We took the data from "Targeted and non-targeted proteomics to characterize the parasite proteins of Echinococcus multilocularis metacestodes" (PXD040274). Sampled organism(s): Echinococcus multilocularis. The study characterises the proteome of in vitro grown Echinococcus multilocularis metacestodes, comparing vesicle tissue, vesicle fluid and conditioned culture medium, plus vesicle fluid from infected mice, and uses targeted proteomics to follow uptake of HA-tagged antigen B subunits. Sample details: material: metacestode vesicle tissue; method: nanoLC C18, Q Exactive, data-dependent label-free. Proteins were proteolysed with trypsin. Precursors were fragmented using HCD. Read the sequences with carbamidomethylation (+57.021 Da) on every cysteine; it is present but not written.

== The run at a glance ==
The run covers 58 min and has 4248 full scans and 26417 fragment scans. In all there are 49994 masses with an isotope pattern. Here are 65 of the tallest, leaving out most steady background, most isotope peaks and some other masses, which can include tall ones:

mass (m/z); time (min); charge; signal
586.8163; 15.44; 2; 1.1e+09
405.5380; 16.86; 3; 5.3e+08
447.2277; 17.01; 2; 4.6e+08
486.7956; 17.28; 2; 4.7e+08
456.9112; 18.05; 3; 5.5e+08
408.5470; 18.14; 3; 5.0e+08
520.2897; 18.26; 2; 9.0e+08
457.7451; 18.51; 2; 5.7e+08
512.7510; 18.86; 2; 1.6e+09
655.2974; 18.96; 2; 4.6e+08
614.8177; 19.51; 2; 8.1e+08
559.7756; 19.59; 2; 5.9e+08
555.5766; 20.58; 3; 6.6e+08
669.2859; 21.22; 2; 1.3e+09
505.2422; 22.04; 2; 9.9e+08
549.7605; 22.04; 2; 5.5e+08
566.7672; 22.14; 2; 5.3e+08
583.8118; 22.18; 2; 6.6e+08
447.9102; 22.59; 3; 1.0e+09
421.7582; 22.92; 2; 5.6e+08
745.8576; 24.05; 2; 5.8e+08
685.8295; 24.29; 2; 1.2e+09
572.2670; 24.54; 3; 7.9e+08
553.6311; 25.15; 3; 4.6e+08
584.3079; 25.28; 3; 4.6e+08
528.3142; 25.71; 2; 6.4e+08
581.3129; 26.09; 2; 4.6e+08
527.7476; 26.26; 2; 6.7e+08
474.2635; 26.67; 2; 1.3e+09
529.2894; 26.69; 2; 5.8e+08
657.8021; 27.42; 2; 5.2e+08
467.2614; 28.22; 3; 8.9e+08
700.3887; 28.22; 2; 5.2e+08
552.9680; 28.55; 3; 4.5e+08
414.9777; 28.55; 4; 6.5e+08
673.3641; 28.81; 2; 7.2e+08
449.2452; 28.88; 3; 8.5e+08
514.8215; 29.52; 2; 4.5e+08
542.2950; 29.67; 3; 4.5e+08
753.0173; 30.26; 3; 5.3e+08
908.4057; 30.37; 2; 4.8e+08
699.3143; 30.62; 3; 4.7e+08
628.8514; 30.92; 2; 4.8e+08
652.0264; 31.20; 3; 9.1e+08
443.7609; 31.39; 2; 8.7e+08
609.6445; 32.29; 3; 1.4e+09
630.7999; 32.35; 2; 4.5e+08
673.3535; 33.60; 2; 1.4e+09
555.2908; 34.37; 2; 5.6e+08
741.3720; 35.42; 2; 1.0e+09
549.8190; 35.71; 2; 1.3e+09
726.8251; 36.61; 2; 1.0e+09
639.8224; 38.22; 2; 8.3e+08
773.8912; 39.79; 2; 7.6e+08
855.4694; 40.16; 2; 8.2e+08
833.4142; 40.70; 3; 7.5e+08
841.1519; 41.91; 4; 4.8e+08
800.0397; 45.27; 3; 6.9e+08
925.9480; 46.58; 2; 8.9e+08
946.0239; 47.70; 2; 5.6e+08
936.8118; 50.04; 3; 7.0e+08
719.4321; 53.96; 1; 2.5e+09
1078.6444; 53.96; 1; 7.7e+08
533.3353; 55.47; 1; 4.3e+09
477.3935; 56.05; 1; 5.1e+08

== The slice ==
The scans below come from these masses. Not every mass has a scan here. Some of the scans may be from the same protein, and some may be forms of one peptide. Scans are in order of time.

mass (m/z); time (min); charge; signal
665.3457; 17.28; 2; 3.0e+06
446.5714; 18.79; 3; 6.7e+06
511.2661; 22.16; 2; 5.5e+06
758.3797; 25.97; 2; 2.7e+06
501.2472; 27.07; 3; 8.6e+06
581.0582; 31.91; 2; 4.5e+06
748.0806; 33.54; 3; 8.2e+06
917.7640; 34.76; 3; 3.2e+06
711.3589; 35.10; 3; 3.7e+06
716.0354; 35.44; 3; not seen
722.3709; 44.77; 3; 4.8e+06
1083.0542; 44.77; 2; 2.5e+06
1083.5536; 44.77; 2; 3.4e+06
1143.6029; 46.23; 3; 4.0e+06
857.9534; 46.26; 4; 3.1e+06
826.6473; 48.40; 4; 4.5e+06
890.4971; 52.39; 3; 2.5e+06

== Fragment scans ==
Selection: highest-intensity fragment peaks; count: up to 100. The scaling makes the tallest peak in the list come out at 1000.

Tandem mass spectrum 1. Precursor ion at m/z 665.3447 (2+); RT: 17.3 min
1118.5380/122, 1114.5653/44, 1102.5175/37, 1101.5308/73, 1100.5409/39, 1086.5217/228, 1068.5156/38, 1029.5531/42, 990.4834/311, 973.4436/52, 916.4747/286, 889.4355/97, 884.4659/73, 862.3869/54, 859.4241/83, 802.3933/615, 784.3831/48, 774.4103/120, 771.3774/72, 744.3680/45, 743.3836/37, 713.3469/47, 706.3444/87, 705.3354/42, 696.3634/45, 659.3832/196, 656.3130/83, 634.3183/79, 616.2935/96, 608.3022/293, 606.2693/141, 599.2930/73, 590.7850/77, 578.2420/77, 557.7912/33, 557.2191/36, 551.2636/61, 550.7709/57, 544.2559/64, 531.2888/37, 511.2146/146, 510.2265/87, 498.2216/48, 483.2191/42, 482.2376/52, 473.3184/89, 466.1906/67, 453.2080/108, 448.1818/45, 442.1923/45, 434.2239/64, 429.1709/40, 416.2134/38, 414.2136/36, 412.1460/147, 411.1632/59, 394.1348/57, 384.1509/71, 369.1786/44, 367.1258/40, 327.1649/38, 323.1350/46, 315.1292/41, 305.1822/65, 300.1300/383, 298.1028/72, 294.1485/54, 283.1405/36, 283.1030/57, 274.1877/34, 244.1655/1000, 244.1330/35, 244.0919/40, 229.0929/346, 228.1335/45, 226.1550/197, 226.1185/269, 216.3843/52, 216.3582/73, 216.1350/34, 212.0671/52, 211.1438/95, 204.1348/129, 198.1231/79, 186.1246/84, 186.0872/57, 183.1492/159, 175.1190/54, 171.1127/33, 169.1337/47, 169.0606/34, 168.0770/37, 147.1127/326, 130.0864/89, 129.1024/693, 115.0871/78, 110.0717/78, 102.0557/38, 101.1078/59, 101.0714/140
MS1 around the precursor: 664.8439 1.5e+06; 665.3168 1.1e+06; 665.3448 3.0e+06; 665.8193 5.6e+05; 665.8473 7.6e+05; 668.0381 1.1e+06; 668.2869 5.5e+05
Call: LNDKYHISDPK [0.95]
Explained peaks: 147.11 = y1, 244.17 = y2, 696.36 = y6, 859.42 = y7, 228.13 = b2, 634.32 = b5, 771.38 = b6, 884.47 = b7, 1086.52 = b9, 129.10 = y1-H2O, 130.09 = y1-NH3, 226.16 = y2-H2O, 434.22 = b7-NH3^2+, 1068.52 = b9-H2O, 743.38 = a6, 414.21 = internal YHI, 453.21 = internal HISD, 101.11 = Imm-K, 110.07 = Imm-H
Probably co-isolated: QGENVPVGDETGK (2+, m/z 665.32): 186.09 = b2, 204.13 = y2, 305.18 = y3, 315.13 = b3, 429.17 = b4, 606.27 = y6, 705.34 = y7, 802.39 = y8

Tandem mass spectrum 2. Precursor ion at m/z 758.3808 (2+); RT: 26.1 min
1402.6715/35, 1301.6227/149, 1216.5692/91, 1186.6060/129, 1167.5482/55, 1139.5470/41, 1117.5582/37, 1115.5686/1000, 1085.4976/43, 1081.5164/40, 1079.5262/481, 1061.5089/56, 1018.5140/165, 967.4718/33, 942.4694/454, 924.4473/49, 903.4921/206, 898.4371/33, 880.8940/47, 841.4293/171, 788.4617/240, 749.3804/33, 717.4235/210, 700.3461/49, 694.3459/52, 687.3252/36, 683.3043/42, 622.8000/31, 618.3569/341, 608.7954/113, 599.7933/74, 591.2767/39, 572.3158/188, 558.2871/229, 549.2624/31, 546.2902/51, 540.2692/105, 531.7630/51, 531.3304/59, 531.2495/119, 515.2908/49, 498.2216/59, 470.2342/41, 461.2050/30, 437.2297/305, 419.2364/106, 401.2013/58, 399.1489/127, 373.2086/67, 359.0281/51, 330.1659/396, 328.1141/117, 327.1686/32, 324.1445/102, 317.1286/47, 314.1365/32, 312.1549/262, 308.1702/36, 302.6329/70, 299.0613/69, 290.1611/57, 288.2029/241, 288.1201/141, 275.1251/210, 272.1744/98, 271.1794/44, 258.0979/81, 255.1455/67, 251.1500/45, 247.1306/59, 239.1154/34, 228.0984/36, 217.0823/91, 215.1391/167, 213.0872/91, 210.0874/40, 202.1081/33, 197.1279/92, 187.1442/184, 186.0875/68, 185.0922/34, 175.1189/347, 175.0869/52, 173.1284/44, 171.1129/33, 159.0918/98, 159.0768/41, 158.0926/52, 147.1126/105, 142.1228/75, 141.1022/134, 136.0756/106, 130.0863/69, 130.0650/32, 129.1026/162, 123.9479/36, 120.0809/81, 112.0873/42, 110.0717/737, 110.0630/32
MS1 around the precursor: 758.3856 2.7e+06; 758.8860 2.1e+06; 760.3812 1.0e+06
Call: ITDAPDDAVSGSVIR [0.90]
Explained peaks: 175.12 = y1, 288.20 = y2, 531.33 = y5, 618.36 = y6, 717.42 = y7, 788.46 = y8, 903.49 = y9, 1018.51 = y10, 1115.57 = y11, 558.29 = y11^2+, 1186.61 = y12, 1301.62 = y13, 1402.67 = y14, 215.14 = b2, 330.17 = b3, 401.20 = b4, 158.09 = y1-NH3, 271.18 = y2-NH3, 197.13 = b2-H2O, 312.15 = b3-H2O, 187.14 = a2, 373.21 = a4, 749.38 = prec-H2O^2+, 288.12 = internal TDA, 328.11 = internal PDD, 399.15 = internal DAPD, 498.22 = internal PDDAV, 112.09 = Imm-R-NH3

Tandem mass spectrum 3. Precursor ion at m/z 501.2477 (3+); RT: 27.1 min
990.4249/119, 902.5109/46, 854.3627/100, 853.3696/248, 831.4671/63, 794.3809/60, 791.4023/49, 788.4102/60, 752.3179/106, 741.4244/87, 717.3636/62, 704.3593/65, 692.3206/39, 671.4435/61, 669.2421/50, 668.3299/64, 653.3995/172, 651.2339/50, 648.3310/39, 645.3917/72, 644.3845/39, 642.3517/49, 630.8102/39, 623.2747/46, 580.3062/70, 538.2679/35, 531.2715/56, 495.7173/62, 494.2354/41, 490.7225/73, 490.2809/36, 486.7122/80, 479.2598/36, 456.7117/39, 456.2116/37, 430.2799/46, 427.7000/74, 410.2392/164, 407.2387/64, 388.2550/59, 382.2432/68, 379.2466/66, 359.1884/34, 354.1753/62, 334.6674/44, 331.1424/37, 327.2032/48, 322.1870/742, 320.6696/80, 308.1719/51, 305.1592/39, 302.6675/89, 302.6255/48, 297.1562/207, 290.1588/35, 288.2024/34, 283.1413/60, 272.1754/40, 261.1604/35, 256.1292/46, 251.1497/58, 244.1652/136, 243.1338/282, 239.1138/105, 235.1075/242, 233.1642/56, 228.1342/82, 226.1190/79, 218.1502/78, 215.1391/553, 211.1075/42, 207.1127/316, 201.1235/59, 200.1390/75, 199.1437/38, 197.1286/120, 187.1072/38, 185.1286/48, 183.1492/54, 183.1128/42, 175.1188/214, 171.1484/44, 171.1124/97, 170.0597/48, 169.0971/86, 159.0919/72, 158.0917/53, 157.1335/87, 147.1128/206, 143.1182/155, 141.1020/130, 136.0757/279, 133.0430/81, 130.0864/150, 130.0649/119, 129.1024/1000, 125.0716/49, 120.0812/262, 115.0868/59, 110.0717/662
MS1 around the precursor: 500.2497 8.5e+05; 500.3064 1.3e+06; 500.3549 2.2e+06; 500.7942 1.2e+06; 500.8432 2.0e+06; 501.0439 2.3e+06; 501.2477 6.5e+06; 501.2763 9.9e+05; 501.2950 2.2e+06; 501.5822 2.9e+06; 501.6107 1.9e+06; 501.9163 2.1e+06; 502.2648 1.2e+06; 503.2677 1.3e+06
Call: LEVGLHTEEGDFR [0.99]
Explained peaks: 175.12 = y1, 322.19 = y2, 494.24 = y4, 623.27 = y5, 752.32 = y6, 853.37 = y7, 990.42 = y8, 495.72 = y8^2+, 243.13 = b2, 158.09 = y1-NH3, 305.16 = y2-NH3, 486.71 = y8-H2O^2+, 215.14 = a2, 308.17 = internal GLH, 407.24 = internal VGLH, 110.07 = Imm-H, 120.08 = Imm-F
Probably co-isolated: VACGIIGIAK (2+, m/z 501.29): 147.11 = y1, 171.11 = b2, 218.15 = y2, 331.14 = b3, 388.26 = y4, 671.44 = y7, 902.51 = y9

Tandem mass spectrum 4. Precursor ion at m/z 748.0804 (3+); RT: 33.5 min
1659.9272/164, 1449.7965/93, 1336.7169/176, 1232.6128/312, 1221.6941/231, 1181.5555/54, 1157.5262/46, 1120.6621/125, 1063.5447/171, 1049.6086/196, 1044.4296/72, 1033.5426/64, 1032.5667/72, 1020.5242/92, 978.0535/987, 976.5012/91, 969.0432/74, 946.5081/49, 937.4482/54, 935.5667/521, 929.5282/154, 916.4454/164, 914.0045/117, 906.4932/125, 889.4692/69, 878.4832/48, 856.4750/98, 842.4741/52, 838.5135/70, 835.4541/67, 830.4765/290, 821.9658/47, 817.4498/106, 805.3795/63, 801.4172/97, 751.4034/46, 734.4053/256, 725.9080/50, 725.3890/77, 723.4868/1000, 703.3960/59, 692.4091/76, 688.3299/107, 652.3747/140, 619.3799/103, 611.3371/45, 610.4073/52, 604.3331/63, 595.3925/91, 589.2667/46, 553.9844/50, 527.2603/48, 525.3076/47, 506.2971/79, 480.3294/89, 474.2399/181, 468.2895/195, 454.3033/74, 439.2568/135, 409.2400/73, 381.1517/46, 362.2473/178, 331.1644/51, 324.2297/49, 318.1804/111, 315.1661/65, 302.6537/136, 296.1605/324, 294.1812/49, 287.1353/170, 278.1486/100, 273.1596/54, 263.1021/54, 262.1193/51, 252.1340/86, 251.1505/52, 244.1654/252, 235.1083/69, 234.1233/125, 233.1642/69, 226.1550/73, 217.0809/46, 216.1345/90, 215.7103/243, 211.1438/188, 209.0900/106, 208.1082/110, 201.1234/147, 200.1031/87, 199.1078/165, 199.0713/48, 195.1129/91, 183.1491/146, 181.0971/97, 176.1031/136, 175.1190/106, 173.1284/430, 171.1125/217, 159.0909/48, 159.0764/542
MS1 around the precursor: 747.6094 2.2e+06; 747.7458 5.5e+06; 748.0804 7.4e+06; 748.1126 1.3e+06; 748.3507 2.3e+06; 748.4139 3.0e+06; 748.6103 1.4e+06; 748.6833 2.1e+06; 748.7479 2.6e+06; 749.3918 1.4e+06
Call: SAQPPTPLLDTANPDIRPLPK as its M+1 isotope [0.99]
Explained peaks: 244.17 = y2, 454.30 = y4, 610.41 = y5, 723.49 = y6, 362.25 = y6^2+, 838.51 = y7, 935.57 = y8, 468.29 = y8^2+, 1049.61 = y9, 525.31 = y9^2+, 1120.66 = y10, 1221.69 = y11, 1336.72 = y12, 1449.80 = y13, 1659.93 = y15, 830.48 = y15^2+, 929.53 = y17^2+, 978.05 = y18^2+, 159.08 = b2, 287.14 = b3, 1020.52 = b10, 226.16 = y2-H2O, 1032.57 = y9-NH3, 821.97 = y15-NH3^2+, 969.04 = y18-H2O^2+, 171.11 = internal PT-CO, 181.10 = internal PT-H2O, 183.15 = internal PL-CO, 195.11 = internal PP, 199.07 = internal DT-H2O, 199.11 = internal PT, 200.10 = internal AQ, 211.14 = internal PL, 217.08 = internal DT, 278.15 = internal PPT-H2O, 296.16 = internal PPT, 324.23 = internal PLL, 439.26 = internal PLLD, 480.33 = internal IRPL, 506.30 = internal PPTPL, 611.34 = internal PLLDTA, 619.38 = internal PPTPLL, 692.41 = internal PDIRPL

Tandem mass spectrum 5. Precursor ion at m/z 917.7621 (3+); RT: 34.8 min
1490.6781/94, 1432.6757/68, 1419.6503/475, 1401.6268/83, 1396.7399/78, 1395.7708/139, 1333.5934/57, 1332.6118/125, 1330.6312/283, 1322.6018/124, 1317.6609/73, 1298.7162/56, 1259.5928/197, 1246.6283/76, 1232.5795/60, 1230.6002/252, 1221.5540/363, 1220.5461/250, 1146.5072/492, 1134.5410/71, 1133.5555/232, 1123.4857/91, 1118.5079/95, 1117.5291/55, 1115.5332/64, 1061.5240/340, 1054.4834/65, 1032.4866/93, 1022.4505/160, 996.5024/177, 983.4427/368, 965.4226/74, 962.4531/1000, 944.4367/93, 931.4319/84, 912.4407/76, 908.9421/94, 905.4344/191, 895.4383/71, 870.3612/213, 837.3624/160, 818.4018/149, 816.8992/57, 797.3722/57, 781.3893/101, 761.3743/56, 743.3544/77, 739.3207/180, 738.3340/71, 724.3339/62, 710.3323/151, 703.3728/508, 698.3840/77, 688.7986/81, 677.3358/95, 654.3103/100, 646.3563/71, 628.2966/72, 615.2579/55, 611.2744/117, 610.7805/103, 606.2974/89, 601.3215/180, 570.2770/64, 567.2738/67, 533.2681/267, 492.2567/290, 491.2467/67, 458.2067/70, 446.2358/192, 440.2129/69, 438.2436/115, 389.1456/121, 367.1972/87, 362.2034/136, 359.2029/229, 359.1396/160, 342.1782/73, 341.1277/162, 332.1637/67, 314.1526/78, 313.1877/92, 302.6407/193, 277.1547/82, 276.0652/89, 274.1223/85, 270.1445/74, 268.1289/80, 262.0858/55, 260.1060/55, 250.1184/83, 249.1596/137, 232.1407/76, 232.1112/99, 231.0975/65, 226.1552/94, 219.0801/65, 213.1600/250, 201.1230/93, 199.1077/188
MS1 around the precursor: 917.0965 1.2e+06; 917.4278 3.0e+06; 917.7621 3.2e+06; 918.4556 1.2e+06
Call: GEMVGHQMLYIAPTCVGSDGLSSPSR as its M+2 isotope [0.99]
Explained peaks: 359.20 = y3, 446.24 = y4, 533.27 = y5, 646.36 = y6, 703.37 = y7, 818.40 = y8, 905.43 = y9, 962.45 = y10, 1061.52 = y11, 1221.55 = y12, 611.27 = y12^2+, 1322.60 = y13, 1419.65 = y14, 710.33 = y14^2+, 739.32 = b7, 870.36 = b8, 983.44 = b9, 1146.51 = b10, 1259.59 = b11, 1330.63 = b12, 342.18 = y3-NH3, 944.44 = y10-H2O, 1118.51 = a10, 199.11 = internal PT, 201.12 = internal LS, 232.11 = internal QM-CO, 249.16 = internal LY-CO, 260.11 = internal QM, 262.09 = internal TC, 270.14 = internal APT, 277.15 = internal LY, 341.13 = internal PTC-H2O, 359.14 = internal PTC, 458.21 = internal PTCV

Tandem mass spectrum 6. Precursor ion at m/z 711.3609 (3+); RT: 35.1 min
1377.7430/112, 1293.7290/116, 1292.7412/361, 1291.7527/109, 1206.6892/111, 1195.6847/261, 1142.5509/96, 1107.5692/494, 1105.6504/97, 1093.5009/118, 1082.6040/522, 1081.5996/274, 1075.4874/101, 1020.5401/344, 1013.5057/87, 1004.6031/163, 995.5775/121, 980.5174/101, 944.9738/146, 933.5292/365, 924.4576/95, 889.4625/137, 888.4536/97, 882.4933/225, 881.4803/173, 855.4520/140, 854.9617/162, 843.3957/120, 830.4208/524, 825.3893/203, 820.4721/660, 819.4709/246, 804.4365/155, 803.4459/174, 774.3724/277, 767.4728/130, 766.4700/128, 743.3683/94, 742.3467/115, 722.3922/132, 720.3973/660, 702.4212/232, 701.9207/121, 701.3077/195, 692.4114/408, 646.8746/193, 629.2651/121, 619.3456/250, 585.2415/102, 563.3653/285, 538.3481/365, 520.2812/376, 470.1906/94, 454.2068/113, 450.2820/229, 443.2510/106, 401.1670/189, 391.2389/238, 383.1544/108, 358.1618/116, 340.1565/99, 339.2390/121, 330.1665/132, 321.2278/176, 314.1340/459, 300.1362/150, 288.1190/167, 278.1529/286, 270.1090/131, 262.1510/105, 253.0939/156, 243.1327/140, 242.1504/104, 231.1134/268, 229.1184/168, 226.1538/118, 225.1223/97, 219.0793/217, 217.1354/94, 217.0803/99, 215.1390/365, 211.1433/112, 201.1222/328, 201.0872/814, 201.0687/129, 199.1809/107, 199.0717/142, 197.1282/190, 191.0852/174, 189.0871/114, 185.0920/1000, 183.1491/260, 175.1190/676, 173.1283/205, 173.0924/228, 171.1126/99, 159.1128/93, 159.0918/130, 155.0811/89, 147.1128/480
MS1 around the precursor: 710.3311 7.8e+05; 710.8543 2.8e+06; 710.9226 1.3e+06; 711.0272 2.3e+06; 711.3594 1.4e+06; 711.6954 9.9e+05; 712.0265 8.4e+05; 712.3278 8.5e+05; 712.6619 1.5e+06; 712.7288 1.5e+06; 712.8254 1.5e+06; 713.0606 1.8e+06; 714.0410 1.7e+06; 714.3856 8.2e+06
Call: unknown

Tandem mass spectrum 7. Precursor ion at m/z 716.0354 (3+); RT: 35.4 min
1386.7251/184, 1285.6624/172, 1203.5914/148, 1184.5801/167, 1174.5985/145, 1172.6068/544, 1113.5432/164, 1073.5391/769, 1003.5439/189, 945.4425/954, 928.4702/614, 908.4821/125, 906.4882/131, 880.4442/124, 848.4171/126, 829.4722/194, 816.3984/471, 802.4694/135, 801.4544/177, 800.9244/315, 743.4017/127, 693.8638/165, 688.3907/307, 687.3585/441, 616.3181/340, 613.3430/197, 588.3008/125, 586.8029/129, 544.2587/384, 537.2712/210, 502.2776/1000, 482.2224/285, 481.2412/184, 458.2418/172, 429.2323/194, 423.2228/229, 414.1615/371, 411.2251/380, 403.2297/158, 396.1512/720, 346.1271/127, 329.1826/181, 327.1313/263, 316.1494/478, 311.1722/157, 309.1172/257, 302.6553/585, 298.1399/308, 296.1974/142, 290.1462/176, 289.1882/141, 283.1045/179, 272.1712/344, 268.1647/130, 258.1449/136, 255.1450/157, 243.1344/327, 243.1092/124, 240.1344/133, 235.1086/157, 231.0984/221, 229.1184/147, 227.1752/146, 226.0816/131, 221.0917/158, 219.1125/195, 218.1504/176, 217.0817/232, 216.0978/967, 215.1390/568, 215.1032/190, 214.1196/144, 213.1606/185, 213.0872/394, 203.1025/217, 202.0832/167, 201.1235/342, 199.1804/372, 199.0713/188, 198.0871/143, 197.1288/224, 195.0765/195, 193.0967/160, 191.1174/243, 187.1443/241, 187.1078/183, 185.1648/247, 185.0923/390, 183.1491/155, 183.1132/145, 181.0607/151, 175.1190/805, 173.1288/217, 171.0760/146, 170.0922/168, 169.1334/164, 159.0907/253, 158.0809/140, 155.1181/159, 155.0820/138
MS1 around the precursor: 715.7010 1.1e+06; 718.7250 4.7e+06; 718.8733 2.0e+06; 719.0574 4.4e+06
Call: ETNSIDVTIVKEEAGTWPR as its M+1 isotope [0.99]
Explained peaks: 175.12 = y1, 272.17 = y2, 616.32 = y5, 687.36 = y6, 816.40 = y7, 945.44 = y8, 1073.54 = y9, 537.27 = y9^2+, 1172.61 = y10, 586.80 = y10^2+, 1386.73 = y12, 693.86 = y12^2+, 743.40 = y13^2+, 800.92 = y14^2+, 231.10 = b2, 255.15 = y2-NH3, 213.09 = b2-H2O, 327.13 = b3-H2O, 414.16 = b4-H2O, 928.47 = b17-H2O^2+, 203.10 = a2, 298.14 = internal SID-H2O, 316.15 = internal SID, 429.23 = internal IDVT, 159.09 = Imm-W

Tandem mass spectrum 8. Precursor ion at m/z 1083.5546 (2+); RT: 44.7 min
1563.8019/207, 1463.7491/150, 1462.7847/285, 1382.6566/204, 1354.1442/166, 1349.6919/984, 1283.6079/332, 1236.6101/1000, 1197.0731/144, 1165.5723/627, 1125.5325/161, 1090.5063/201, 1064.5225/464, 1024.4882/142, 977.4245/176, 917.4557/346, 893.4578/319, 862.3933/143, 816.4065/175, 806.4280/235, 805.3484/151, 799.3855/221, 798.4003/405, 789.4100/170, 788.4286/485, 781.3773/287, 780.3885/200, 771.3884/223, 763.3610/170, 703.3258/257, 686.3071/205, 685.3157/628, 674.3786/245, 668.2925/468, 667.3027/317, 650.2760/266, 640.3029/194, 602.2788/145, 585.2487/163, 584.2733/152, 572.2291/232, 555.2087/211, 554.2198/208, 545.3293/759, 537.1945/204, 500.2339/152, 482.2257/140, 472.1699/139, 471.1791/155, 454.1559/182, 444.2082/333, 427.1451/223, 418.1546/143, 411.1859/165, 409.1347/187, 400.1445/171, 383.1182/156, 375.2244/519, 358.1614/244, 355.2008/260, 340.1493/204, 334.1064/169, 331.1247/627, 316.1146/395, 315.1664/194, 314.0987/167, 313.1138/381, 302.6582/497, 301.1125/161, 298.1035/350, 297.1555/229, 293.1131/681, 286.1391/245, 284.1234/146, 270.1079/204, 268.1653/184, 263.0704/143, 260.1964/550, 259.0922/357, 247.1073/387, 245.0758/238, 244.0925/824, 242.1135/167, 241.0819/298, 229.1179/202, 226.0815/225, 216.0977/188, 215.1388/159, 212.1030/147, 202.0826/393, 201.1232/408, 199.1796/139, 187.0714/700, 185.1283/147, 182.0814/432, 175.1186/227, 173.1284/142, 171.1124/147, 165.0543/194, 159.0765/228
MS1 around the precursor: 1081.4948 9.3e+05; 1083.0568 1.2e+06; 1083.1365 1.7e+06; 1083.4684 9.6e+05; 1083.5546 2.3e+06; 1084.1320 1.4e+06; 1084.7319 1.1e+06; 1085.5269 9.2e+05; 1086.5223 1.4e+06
Call: LSNESATIIATFENEGIDLK as its M+1 isotope [0.99]
Explained peaks: 260.20 = y2, 375.22 = y3, 545.33 = y5, 917.46 = y8, 1064.52 = y9, 1165.57 = y10, 1236.61 = y11, 1349.69 = y12, 1462.78 = y13, 201.12 = b2, 315.17 = b3, 444.21 = b4, 602.28 = b6, 703.33 = b7, 816.41 = b8, 771.39 = y7-NH3, 297.16 = b3-H2O, 585.25 = b6-NH3, 685.32 = b7-H2O, 798.40 = b8-H2O, 799.39 = b8-NH3, 173.13 = a2, 286.14 = internal GID, 301.11 = internal NEG, 313.11 = internal SNE-H2O, 331.12 = internal SNE, 418.15 = internal SNES

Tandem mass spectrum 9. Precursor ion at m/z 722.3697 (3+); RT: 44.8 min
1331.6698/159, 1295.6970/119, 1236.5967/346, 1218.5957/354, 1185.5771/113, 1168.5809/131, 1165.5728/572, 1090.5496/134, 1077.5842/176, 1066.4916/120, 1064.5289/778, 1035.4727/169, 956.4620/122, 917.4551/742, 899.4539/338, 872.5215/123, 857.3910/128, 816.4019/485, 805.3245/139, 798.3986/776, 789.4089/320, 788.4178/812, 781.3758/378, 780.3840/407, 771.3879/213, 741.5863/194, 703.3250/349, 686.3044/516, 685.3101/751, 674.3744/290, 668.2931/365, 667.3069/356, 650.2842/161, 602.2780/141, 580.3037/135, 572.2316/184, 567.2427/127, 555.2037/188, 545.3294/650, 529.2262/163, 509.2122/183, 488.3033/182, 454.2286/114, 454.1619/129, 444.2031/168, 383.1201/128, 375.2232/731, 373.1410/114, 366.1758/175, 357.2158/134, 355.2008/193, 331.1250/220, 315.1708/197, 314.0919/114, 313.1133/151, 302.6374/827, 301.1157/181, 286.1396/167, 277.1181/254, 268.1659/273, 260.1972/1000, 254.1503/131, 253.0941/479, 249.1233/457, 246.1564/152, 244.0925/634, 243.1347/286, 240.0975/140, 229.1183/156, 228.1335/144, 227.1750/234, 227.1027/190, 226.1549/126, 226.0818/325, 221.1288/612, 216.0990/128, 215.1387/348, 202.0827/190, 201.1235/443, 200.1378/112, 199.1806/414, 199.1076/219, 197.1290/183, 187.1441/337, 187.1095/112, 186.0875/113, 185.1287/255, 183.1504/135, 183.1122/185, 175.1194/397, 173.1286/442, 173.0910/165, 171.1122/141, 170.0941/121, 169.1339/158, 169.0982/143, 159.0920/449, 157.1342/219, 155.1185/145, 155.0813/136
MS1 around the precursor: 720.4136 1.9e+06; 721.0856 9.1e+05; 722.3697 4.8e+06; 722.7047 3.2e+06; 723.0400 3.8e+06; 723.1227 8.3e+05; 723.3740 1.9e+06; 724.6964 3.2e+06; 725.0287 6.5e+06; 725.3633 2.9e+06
Call: LSNESATIIATFENEGIDLK [0.99]
Explained peaks: 260.20 = y2, 375.22 = y3, 488.30 = y4, 545.33 = y5, 674.37 = y6, 788.42 = y7, 917.46 = y8, 1064.53 = y9, 1165.57 = y10, 1236.60 = y11, 201.12 = b2, 315.17 = b3, 444.20 = b4, 602.28 = b6, 703.33 = b7, 816.40 = b8, 357.22 = y3-H2O, 771.39 = y7-NH3, 899.45 = y8-H2O, 1218.60 = y11-H2O, 1331.67 = y12-H2O, 183.11 = b2-H2O, 685.31 = b7-H2O, 686.30 = b7-NH3, 798.40 = b8-H2O, 173.13 = a2, 155.08 = internal AT-H2O, 157.13 = internal IA-CO, 171.11 = internal GI, 173.09 = internal AT, 185.13 = internal IA, 187.14 = internal TI-CO, 197.13 = internal TI-H2O, 199.18 = internal II-CO, 202.08 = internal SN, 215.14 = internal TI, 216.10 = internal NE-CO, 221.13 = internal TF-CO, 226.08 = internal NE-H2O, 227.18 = internal II, 229.12 = internal ID, 244.09 = internal NE, 249.12 = internal TF, 277.12 = internal FE, 286.14 = internal GID, 301.12 = internal NEG, 313.11 = internal SNE-H2O, 331.13 = internal SNE

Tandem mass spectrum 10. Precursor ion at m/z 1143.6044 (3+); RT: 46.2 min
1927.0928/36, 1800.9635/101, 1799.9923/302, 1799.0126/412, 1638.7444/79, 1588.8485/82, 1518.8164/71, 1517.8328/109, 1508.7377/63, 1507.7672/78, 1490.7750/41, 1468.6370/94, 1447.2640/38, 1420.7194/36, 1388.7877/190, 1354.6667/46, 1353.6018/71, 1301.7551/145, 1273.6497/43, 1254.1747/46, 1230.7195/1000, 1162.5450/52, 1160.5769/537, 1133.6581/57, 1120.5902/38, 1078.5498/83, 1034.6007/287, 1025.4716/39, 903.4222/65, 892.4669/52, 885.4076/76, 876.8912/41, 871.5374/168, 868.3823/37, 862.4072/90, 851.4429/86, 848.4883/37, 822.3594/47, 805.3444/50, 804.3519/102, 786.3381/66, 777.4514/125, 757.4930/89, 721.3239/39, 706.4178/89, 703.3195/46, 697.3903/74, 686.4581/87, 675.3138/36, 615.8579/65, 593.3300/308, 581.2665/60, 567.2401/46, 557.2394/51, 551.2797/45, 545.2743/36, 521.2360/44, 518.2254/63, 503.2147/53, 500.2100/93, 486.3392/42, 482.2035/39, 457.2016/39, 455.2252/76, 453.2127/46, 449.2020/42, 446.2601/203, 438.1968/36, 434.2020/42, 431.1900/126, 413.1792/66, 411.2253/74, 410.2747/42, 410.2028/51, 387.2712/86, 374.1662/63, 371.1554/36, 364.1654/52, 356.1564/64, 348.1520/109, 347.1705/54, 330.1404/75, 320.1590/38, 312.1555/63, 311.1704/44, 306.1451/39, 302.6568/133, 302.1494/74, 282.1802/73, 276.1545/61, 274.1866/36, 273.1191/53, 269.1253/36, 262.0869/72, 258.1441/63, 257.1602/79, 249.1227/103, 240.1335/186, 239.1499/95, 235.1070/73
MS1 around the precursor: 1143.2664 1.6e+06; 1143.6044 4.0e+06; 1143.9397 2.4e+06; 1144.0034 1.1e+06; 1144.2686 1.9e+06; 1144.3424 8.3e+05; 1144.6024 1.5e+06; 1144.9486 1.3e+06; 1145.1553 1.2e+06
Call: EAFTSGQTVFSFAQKPLAESAPVYNASLVLVR as its M+1 isotope [0.99]
Explained peaks: 274.19 = y2, 387.27 = y3, 486.34 = y4, 686.46 = y6, 757.49 = y7, 871.54 = y8, 1034.60 = y9, 1133.66 = y10, 1230.72 = y11, 615.86 = y11^2+, 1301.76 = y12, 1388.79 = y13, 1517.83 = y14, 1588.85 = y15, 1799.01 = y17, 1927.09 = y18, 1254.17 = y23^2+, 348.15 = b3, 449.20 = b4, 721.32 = b7, 822.36 = b8, 257.16 = y2-NH3, 330.14 = b3-H2O, 431.19 = b4-H2O, 518.23 = b5-H2O, 804.35 = b8-H2O, 805.34 = b8-NH3, 903.42 = b9-H2O, 320.16 = a3, 235.11 = internal FS, 249.12 = internal FT, 273.12 = internal SGQ, 282.18 = internal PLA, 306.15 = internal SFA, 347.17 = internal FAQ, 374.17 = internal TSGQ, 410.27 = internal KPLA, 411.23 = internal PLAE, 434.20 = internal SFAQ, 453.21 = internal FSFA, 545.27 = internal PVYNA

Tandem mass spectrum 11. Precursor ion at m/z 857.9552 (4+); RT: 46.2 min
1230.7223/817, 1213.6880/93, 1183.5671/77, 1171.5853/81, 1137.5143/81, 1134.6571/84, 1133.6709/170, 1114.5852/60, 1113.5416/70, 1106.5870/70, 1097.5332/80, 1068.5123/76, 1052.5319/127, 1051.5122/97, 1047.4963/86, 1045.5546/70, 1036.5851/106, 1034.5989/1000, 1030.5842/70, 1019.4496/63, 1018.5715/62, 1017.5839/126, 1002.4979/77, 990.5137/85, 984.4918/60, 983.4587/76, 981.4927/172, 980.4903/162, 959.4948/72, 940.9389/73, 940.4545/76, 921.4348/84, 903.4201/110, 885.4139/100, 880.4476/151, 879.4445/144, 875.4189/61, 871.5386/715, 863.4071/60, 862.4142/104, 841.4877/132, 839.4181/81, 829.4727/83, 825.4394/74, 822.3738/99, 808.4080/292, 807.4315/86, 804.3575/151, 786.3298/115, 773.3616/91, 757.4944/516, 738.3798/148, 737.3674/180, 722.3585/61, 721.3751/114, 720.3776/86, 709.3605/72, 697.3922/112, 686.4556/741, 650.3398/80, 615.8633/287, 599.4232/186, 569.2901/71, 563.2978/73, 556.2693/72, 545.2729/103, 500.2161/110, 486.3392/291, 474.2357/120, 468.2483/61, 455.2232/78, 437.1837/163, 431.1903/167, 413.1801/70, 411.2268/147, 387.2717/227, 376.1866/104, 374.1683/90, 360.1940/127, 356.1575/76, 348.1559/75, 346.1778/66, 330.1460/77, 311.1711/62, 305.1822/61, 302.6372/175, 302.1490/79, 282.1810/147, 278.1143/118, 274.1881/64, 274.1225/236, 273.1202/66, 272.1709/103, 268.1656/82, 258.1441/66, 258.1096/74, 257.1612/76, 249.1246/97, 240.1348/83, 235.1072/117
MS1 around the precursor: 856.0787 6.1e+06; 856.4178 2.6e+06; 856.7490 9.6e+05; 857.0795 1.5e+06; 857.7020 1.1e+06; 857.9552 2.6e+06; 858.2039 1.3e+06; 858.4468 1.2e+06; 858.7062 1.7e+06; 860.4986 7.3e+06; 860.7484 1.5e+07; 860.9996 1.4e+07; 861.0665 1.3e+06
Call: EAFTSGQTVFSFAQKPLAESAPVYNASLVLVR as its M+1 isotope [0.90]
Explained peaks: 274.19 = y2, 387.27 = y3, 486.34 = y4, 599.42 = y5, 686.46 = y6, 757.49 = y7, 871.54 = y8, 1034.60 = y9, 1133.67 = y10, 1230.72 = y11, 615.86 = y11^2+, 825.44 = y31^4+, 348.16 = b3, 822.37 = b8, 921.43 = b9, 1068.51 = b10, 257.16 = y2-NH3, 1017.58 = y9-NH3, 1213.69 = y11-NH3, 330.15 = b3-H2O, 431.19 = b4-H2O, 804.36 = b8-H2O, 903.42 = b9-H2O, 1137.51 = b11-H2O, 235.11 = internal FS, 249.12 = internal FT, 268.17 = internal APV, 273.12 = internal SGQ, 278.11 = internal YN, 282.18 = internal PLA, 360.19 = internal PVY, 374.17 = internal TSGQ, 411.23 = internal PLAE, 474.24 = internal PVYN, 545.27 = internal PVYNA, 569.29 = internal PLAESA

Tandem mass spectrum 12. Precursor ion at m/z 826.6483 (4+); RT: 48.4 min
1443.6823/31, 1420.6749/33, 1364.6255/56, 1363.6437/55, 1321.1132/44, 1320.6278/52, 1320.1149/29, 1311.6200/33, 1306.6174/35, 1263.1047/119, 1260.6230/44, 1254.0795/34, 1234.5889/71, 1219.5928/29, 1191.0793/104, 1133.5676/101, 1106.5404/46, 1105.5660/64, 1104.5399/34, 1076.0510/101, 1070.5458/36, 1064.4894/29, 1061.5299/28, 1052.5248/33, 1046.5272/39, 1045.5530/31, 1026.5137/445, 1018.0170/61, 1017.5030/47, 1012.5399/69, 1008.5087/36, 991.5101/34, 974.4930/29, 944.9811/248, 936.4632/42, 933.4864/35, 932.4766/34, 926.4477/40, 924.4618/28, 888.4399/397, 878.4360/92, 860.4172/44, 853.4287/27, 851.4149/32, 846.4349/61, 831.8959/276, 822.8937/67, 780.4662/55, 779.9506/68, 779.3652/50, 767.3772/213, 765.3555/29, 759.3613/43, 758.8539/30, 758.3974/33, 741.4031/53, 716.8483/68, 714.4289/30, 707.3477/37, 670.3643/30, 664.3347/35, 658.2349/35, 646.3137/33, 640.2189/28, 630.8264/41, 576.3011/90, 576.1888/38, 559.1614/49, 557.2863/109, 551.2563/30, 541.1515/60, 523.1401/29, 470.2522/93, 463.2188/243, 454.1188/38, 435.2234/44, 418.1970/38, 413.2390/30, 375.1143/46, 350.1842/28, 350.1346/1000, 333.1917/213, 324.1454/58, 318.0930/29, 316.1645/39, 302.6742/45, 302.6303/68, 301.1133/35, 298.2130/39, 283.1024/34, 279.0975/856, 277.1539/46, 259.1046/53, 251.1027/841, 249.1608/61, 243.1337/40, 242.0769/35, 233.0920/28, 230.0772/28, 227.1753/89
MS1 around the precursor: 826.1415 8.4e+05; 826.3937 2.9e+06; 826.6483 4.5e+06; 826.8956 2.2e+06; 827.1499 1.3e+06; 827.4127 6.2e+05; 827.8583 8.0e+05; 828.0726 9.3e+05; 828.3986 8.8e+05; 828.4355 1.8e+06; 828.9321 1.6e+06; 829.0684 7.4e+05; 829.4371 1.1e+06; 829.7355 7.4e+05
Call: DYALLSNGSDDVYLLETGDRFSEALSHWK as its M+2 isotope [0.95]
Explained peaks: 333.19 = y2, 470.25 = y3, 557.29 = y4, 670.36 = y5, 741.40 = y6, 1104.54 = y9, 630.83 = y10^2+, 716.85 = y12^2+, 767.38 = y13^2+, 831.90 = y14^2+, 888.44 = y15^2+, 944.98 = y16^2+, 1026.51 = y17^2+, 1076.05 = y18^2+, 1133.57 = y19^2+, 1191.08 = y20^2+, 1234.59 = y21^2+, 1263.10 = y22^2+, 1320.11 = y23^2+, 1363.64 = y24^2+, 1008.51 = y27^3+, 279.10 = b2, 350.13 = b3, 463.22 = b4, 576.30 = b5, 316.16 = y2-NH3, 853.43 = y7-NH3, 758.85 = y13-NH3^2+, 822.89 = y14-H2O^2+, 936.46 = y16-NH3^2+, 1017.50 = y17-H2O^2+, 1254.08 = y22-H2O^2+, 1311.62 = y23-NH3^2+, 759.36 = b7-H2O, 1364.63 = b25-NH3^2+, 251.10 = a2, 435.22 = a4, 227.18 = internal LL, 243.13 = internal LE, 249.16 = internal YL-CO, 259.10 = internal SNG, 277.15 = internal YL, 298.21 = internal ALL, 318.09 = internal SDD, 324.15 = internal HW, 375.11 = internal GSDD, 1320.63 = y23^2+ M+1

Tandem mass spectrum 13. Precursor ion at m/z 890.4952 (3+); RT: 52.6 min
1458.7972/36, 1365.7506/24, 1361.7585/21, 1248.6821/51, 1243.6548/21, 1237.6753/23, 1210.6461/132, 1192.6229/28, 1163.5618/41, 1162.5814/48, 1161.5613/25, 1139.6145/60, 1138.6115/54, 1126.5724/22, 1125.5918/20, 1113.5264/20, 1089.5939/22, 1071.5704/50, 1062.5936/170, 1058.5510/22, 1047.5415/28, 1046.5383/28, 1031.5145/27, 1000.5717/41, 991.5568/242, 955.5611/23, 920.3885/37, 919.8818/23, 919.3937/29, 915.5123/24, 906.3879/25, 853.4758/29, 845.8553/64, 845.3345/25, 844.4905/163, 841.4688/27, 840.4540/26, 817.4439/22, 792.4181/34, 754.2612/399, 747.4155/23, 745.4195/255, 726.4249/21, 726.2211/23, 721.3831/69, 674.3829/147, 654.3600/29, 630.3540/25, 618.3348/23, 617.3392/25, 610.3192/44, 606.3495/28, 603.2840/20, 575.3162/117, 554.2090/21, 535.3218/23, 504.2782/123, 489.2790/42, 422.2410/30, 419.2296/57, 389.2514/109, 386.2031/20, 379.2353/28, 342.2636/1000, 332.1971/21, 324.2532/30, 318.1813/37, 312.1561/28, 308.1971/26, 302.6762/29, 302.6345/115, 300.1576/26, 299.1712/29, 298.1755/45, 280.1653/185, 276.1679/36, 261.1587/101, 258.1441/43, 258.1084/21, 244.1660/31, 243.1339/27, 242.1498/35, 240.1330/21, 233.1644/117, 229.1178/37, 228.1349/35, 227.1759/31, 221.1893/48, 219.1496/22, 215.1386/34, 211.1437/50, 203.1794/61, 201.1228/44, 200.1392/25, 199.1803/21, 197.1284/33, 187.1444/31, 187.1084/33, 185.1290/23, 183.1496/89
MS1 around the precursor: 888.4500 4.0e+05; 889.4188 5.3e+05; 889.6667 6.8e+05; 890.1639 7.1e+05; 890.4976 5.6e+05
Call: FIASPPLNLADAPISVAFVAVADITR as its M+1 isotope [0.99]
Explained peaks: 276.17 = y2, 389.25 = y3, 504.28 = y4, 575.32 = y5, 674.38 = y6, 745.42 = y7, 844.49 = y8, 991.56 = y9, 1062.59 = y10, 1248.68 = y12, 261.16 = b2, 332.20 = b3, 419.23 = b4, 726.42 = b7, 840.45 = b8, 1139.61 = b11, 1210.65 = b12, 1192.62 = b12-H2O, 233.16 = a2, 240.13 = internal SVA-H2O, 242.15 = internal AVA, 258.11 = internal ADA, 258.14 = internal SVA, 280.17 = internal PIS-H2O, 298.18 = internal PIS, 299.17 = internal NLA, 300.16 = internal LAD, 308.20 = internal PPL, 318.18 = internal VAF, 422.24 = internal PPLN, 535.32 = internal PPLNL

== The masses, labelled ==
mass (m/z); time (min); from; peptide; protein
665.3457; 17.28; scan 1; LNDKYHISDPK; NudC domain-containing protein 1 (A0A087VZ18)
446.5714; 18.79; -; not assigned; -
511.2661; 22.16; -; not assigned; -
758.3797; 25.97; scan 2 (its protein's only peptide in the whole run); ITDAPDDAVSGSVIR; Basement membrane specific heparan sulfate (A0A068YBC2) (rests on one peptide)
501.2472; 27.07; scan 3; LEVGLHTEEGDFR; NudC domain-containing protein 1 (A0A087VZ18)
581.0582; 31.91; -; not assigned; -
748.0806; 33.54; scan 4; SAQPPTPLLDTANPDIRPLPK as its M+1 isotope; NudC domain-containing protein 1 (A0A087VZ18)
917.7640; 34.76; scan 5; GEMVGHQMLYIAPTCVGSDGLSSPSR as its M+2 isotope; NudC domain-containing protein 1 (A0A087VZ18)
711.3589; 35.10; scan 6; not assigned; -
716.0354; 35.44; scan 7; ETNSIDVTIVKEEAGTWPR as its M+1 isotope; NudC domain-containing protein 1 (A0A087VZ18)
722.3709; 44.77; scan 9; LSNESATIIATFENEGIDLK; NudC domain-containing protein 1 (A0A087VZ18)
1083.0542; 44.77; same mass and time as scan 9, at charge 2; LSNESATIIATFENEGIDLK; NudC domain-containing protein 1 (A0A087VZ18)
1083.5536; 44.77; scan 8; LSNESATIIATFENEGIDLK as its M+1 isotope; NudC domain-containing protein 1 (A0A087VZ18)
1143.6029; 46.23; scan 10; EAFTSGQTVFSFAQKPLAESAPVYNASLVLVR as its M+1 isotope; NudC domain-containing protein 1 (A0A087VZ18)
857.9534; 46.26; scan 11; EAFTSGQTVFSFAQKPLAESAPVYNASLVLVR as its M+1 isotope; NudC domain-containing protein 1 (A0A087VZ18)
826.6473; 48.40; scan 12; DYALLSNGSDDVYLLETGDRFSEALSHWK as its M+2 isotope; NudC domain-containing protein 1 (A0A087VZ18)
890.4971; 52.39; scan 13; FIASPPLNLADAPISVAFVAVADITR as its M+1 isotope; NudC domain-containing protein 1 (A0A087VZ18)

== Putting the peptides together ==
- Scans 1, 3, 4, 5, 7, 8, 9, 10, 11, 12 and 13: 9 peptides of NudC domain-containing protein 1 (EmuJ_000124100, A0A087VZ18). These scans cover residues 21-40, 90-150, 242-262, 304-314, 339-351, 373-391, 462-487 and 532-557 of its 636 residues.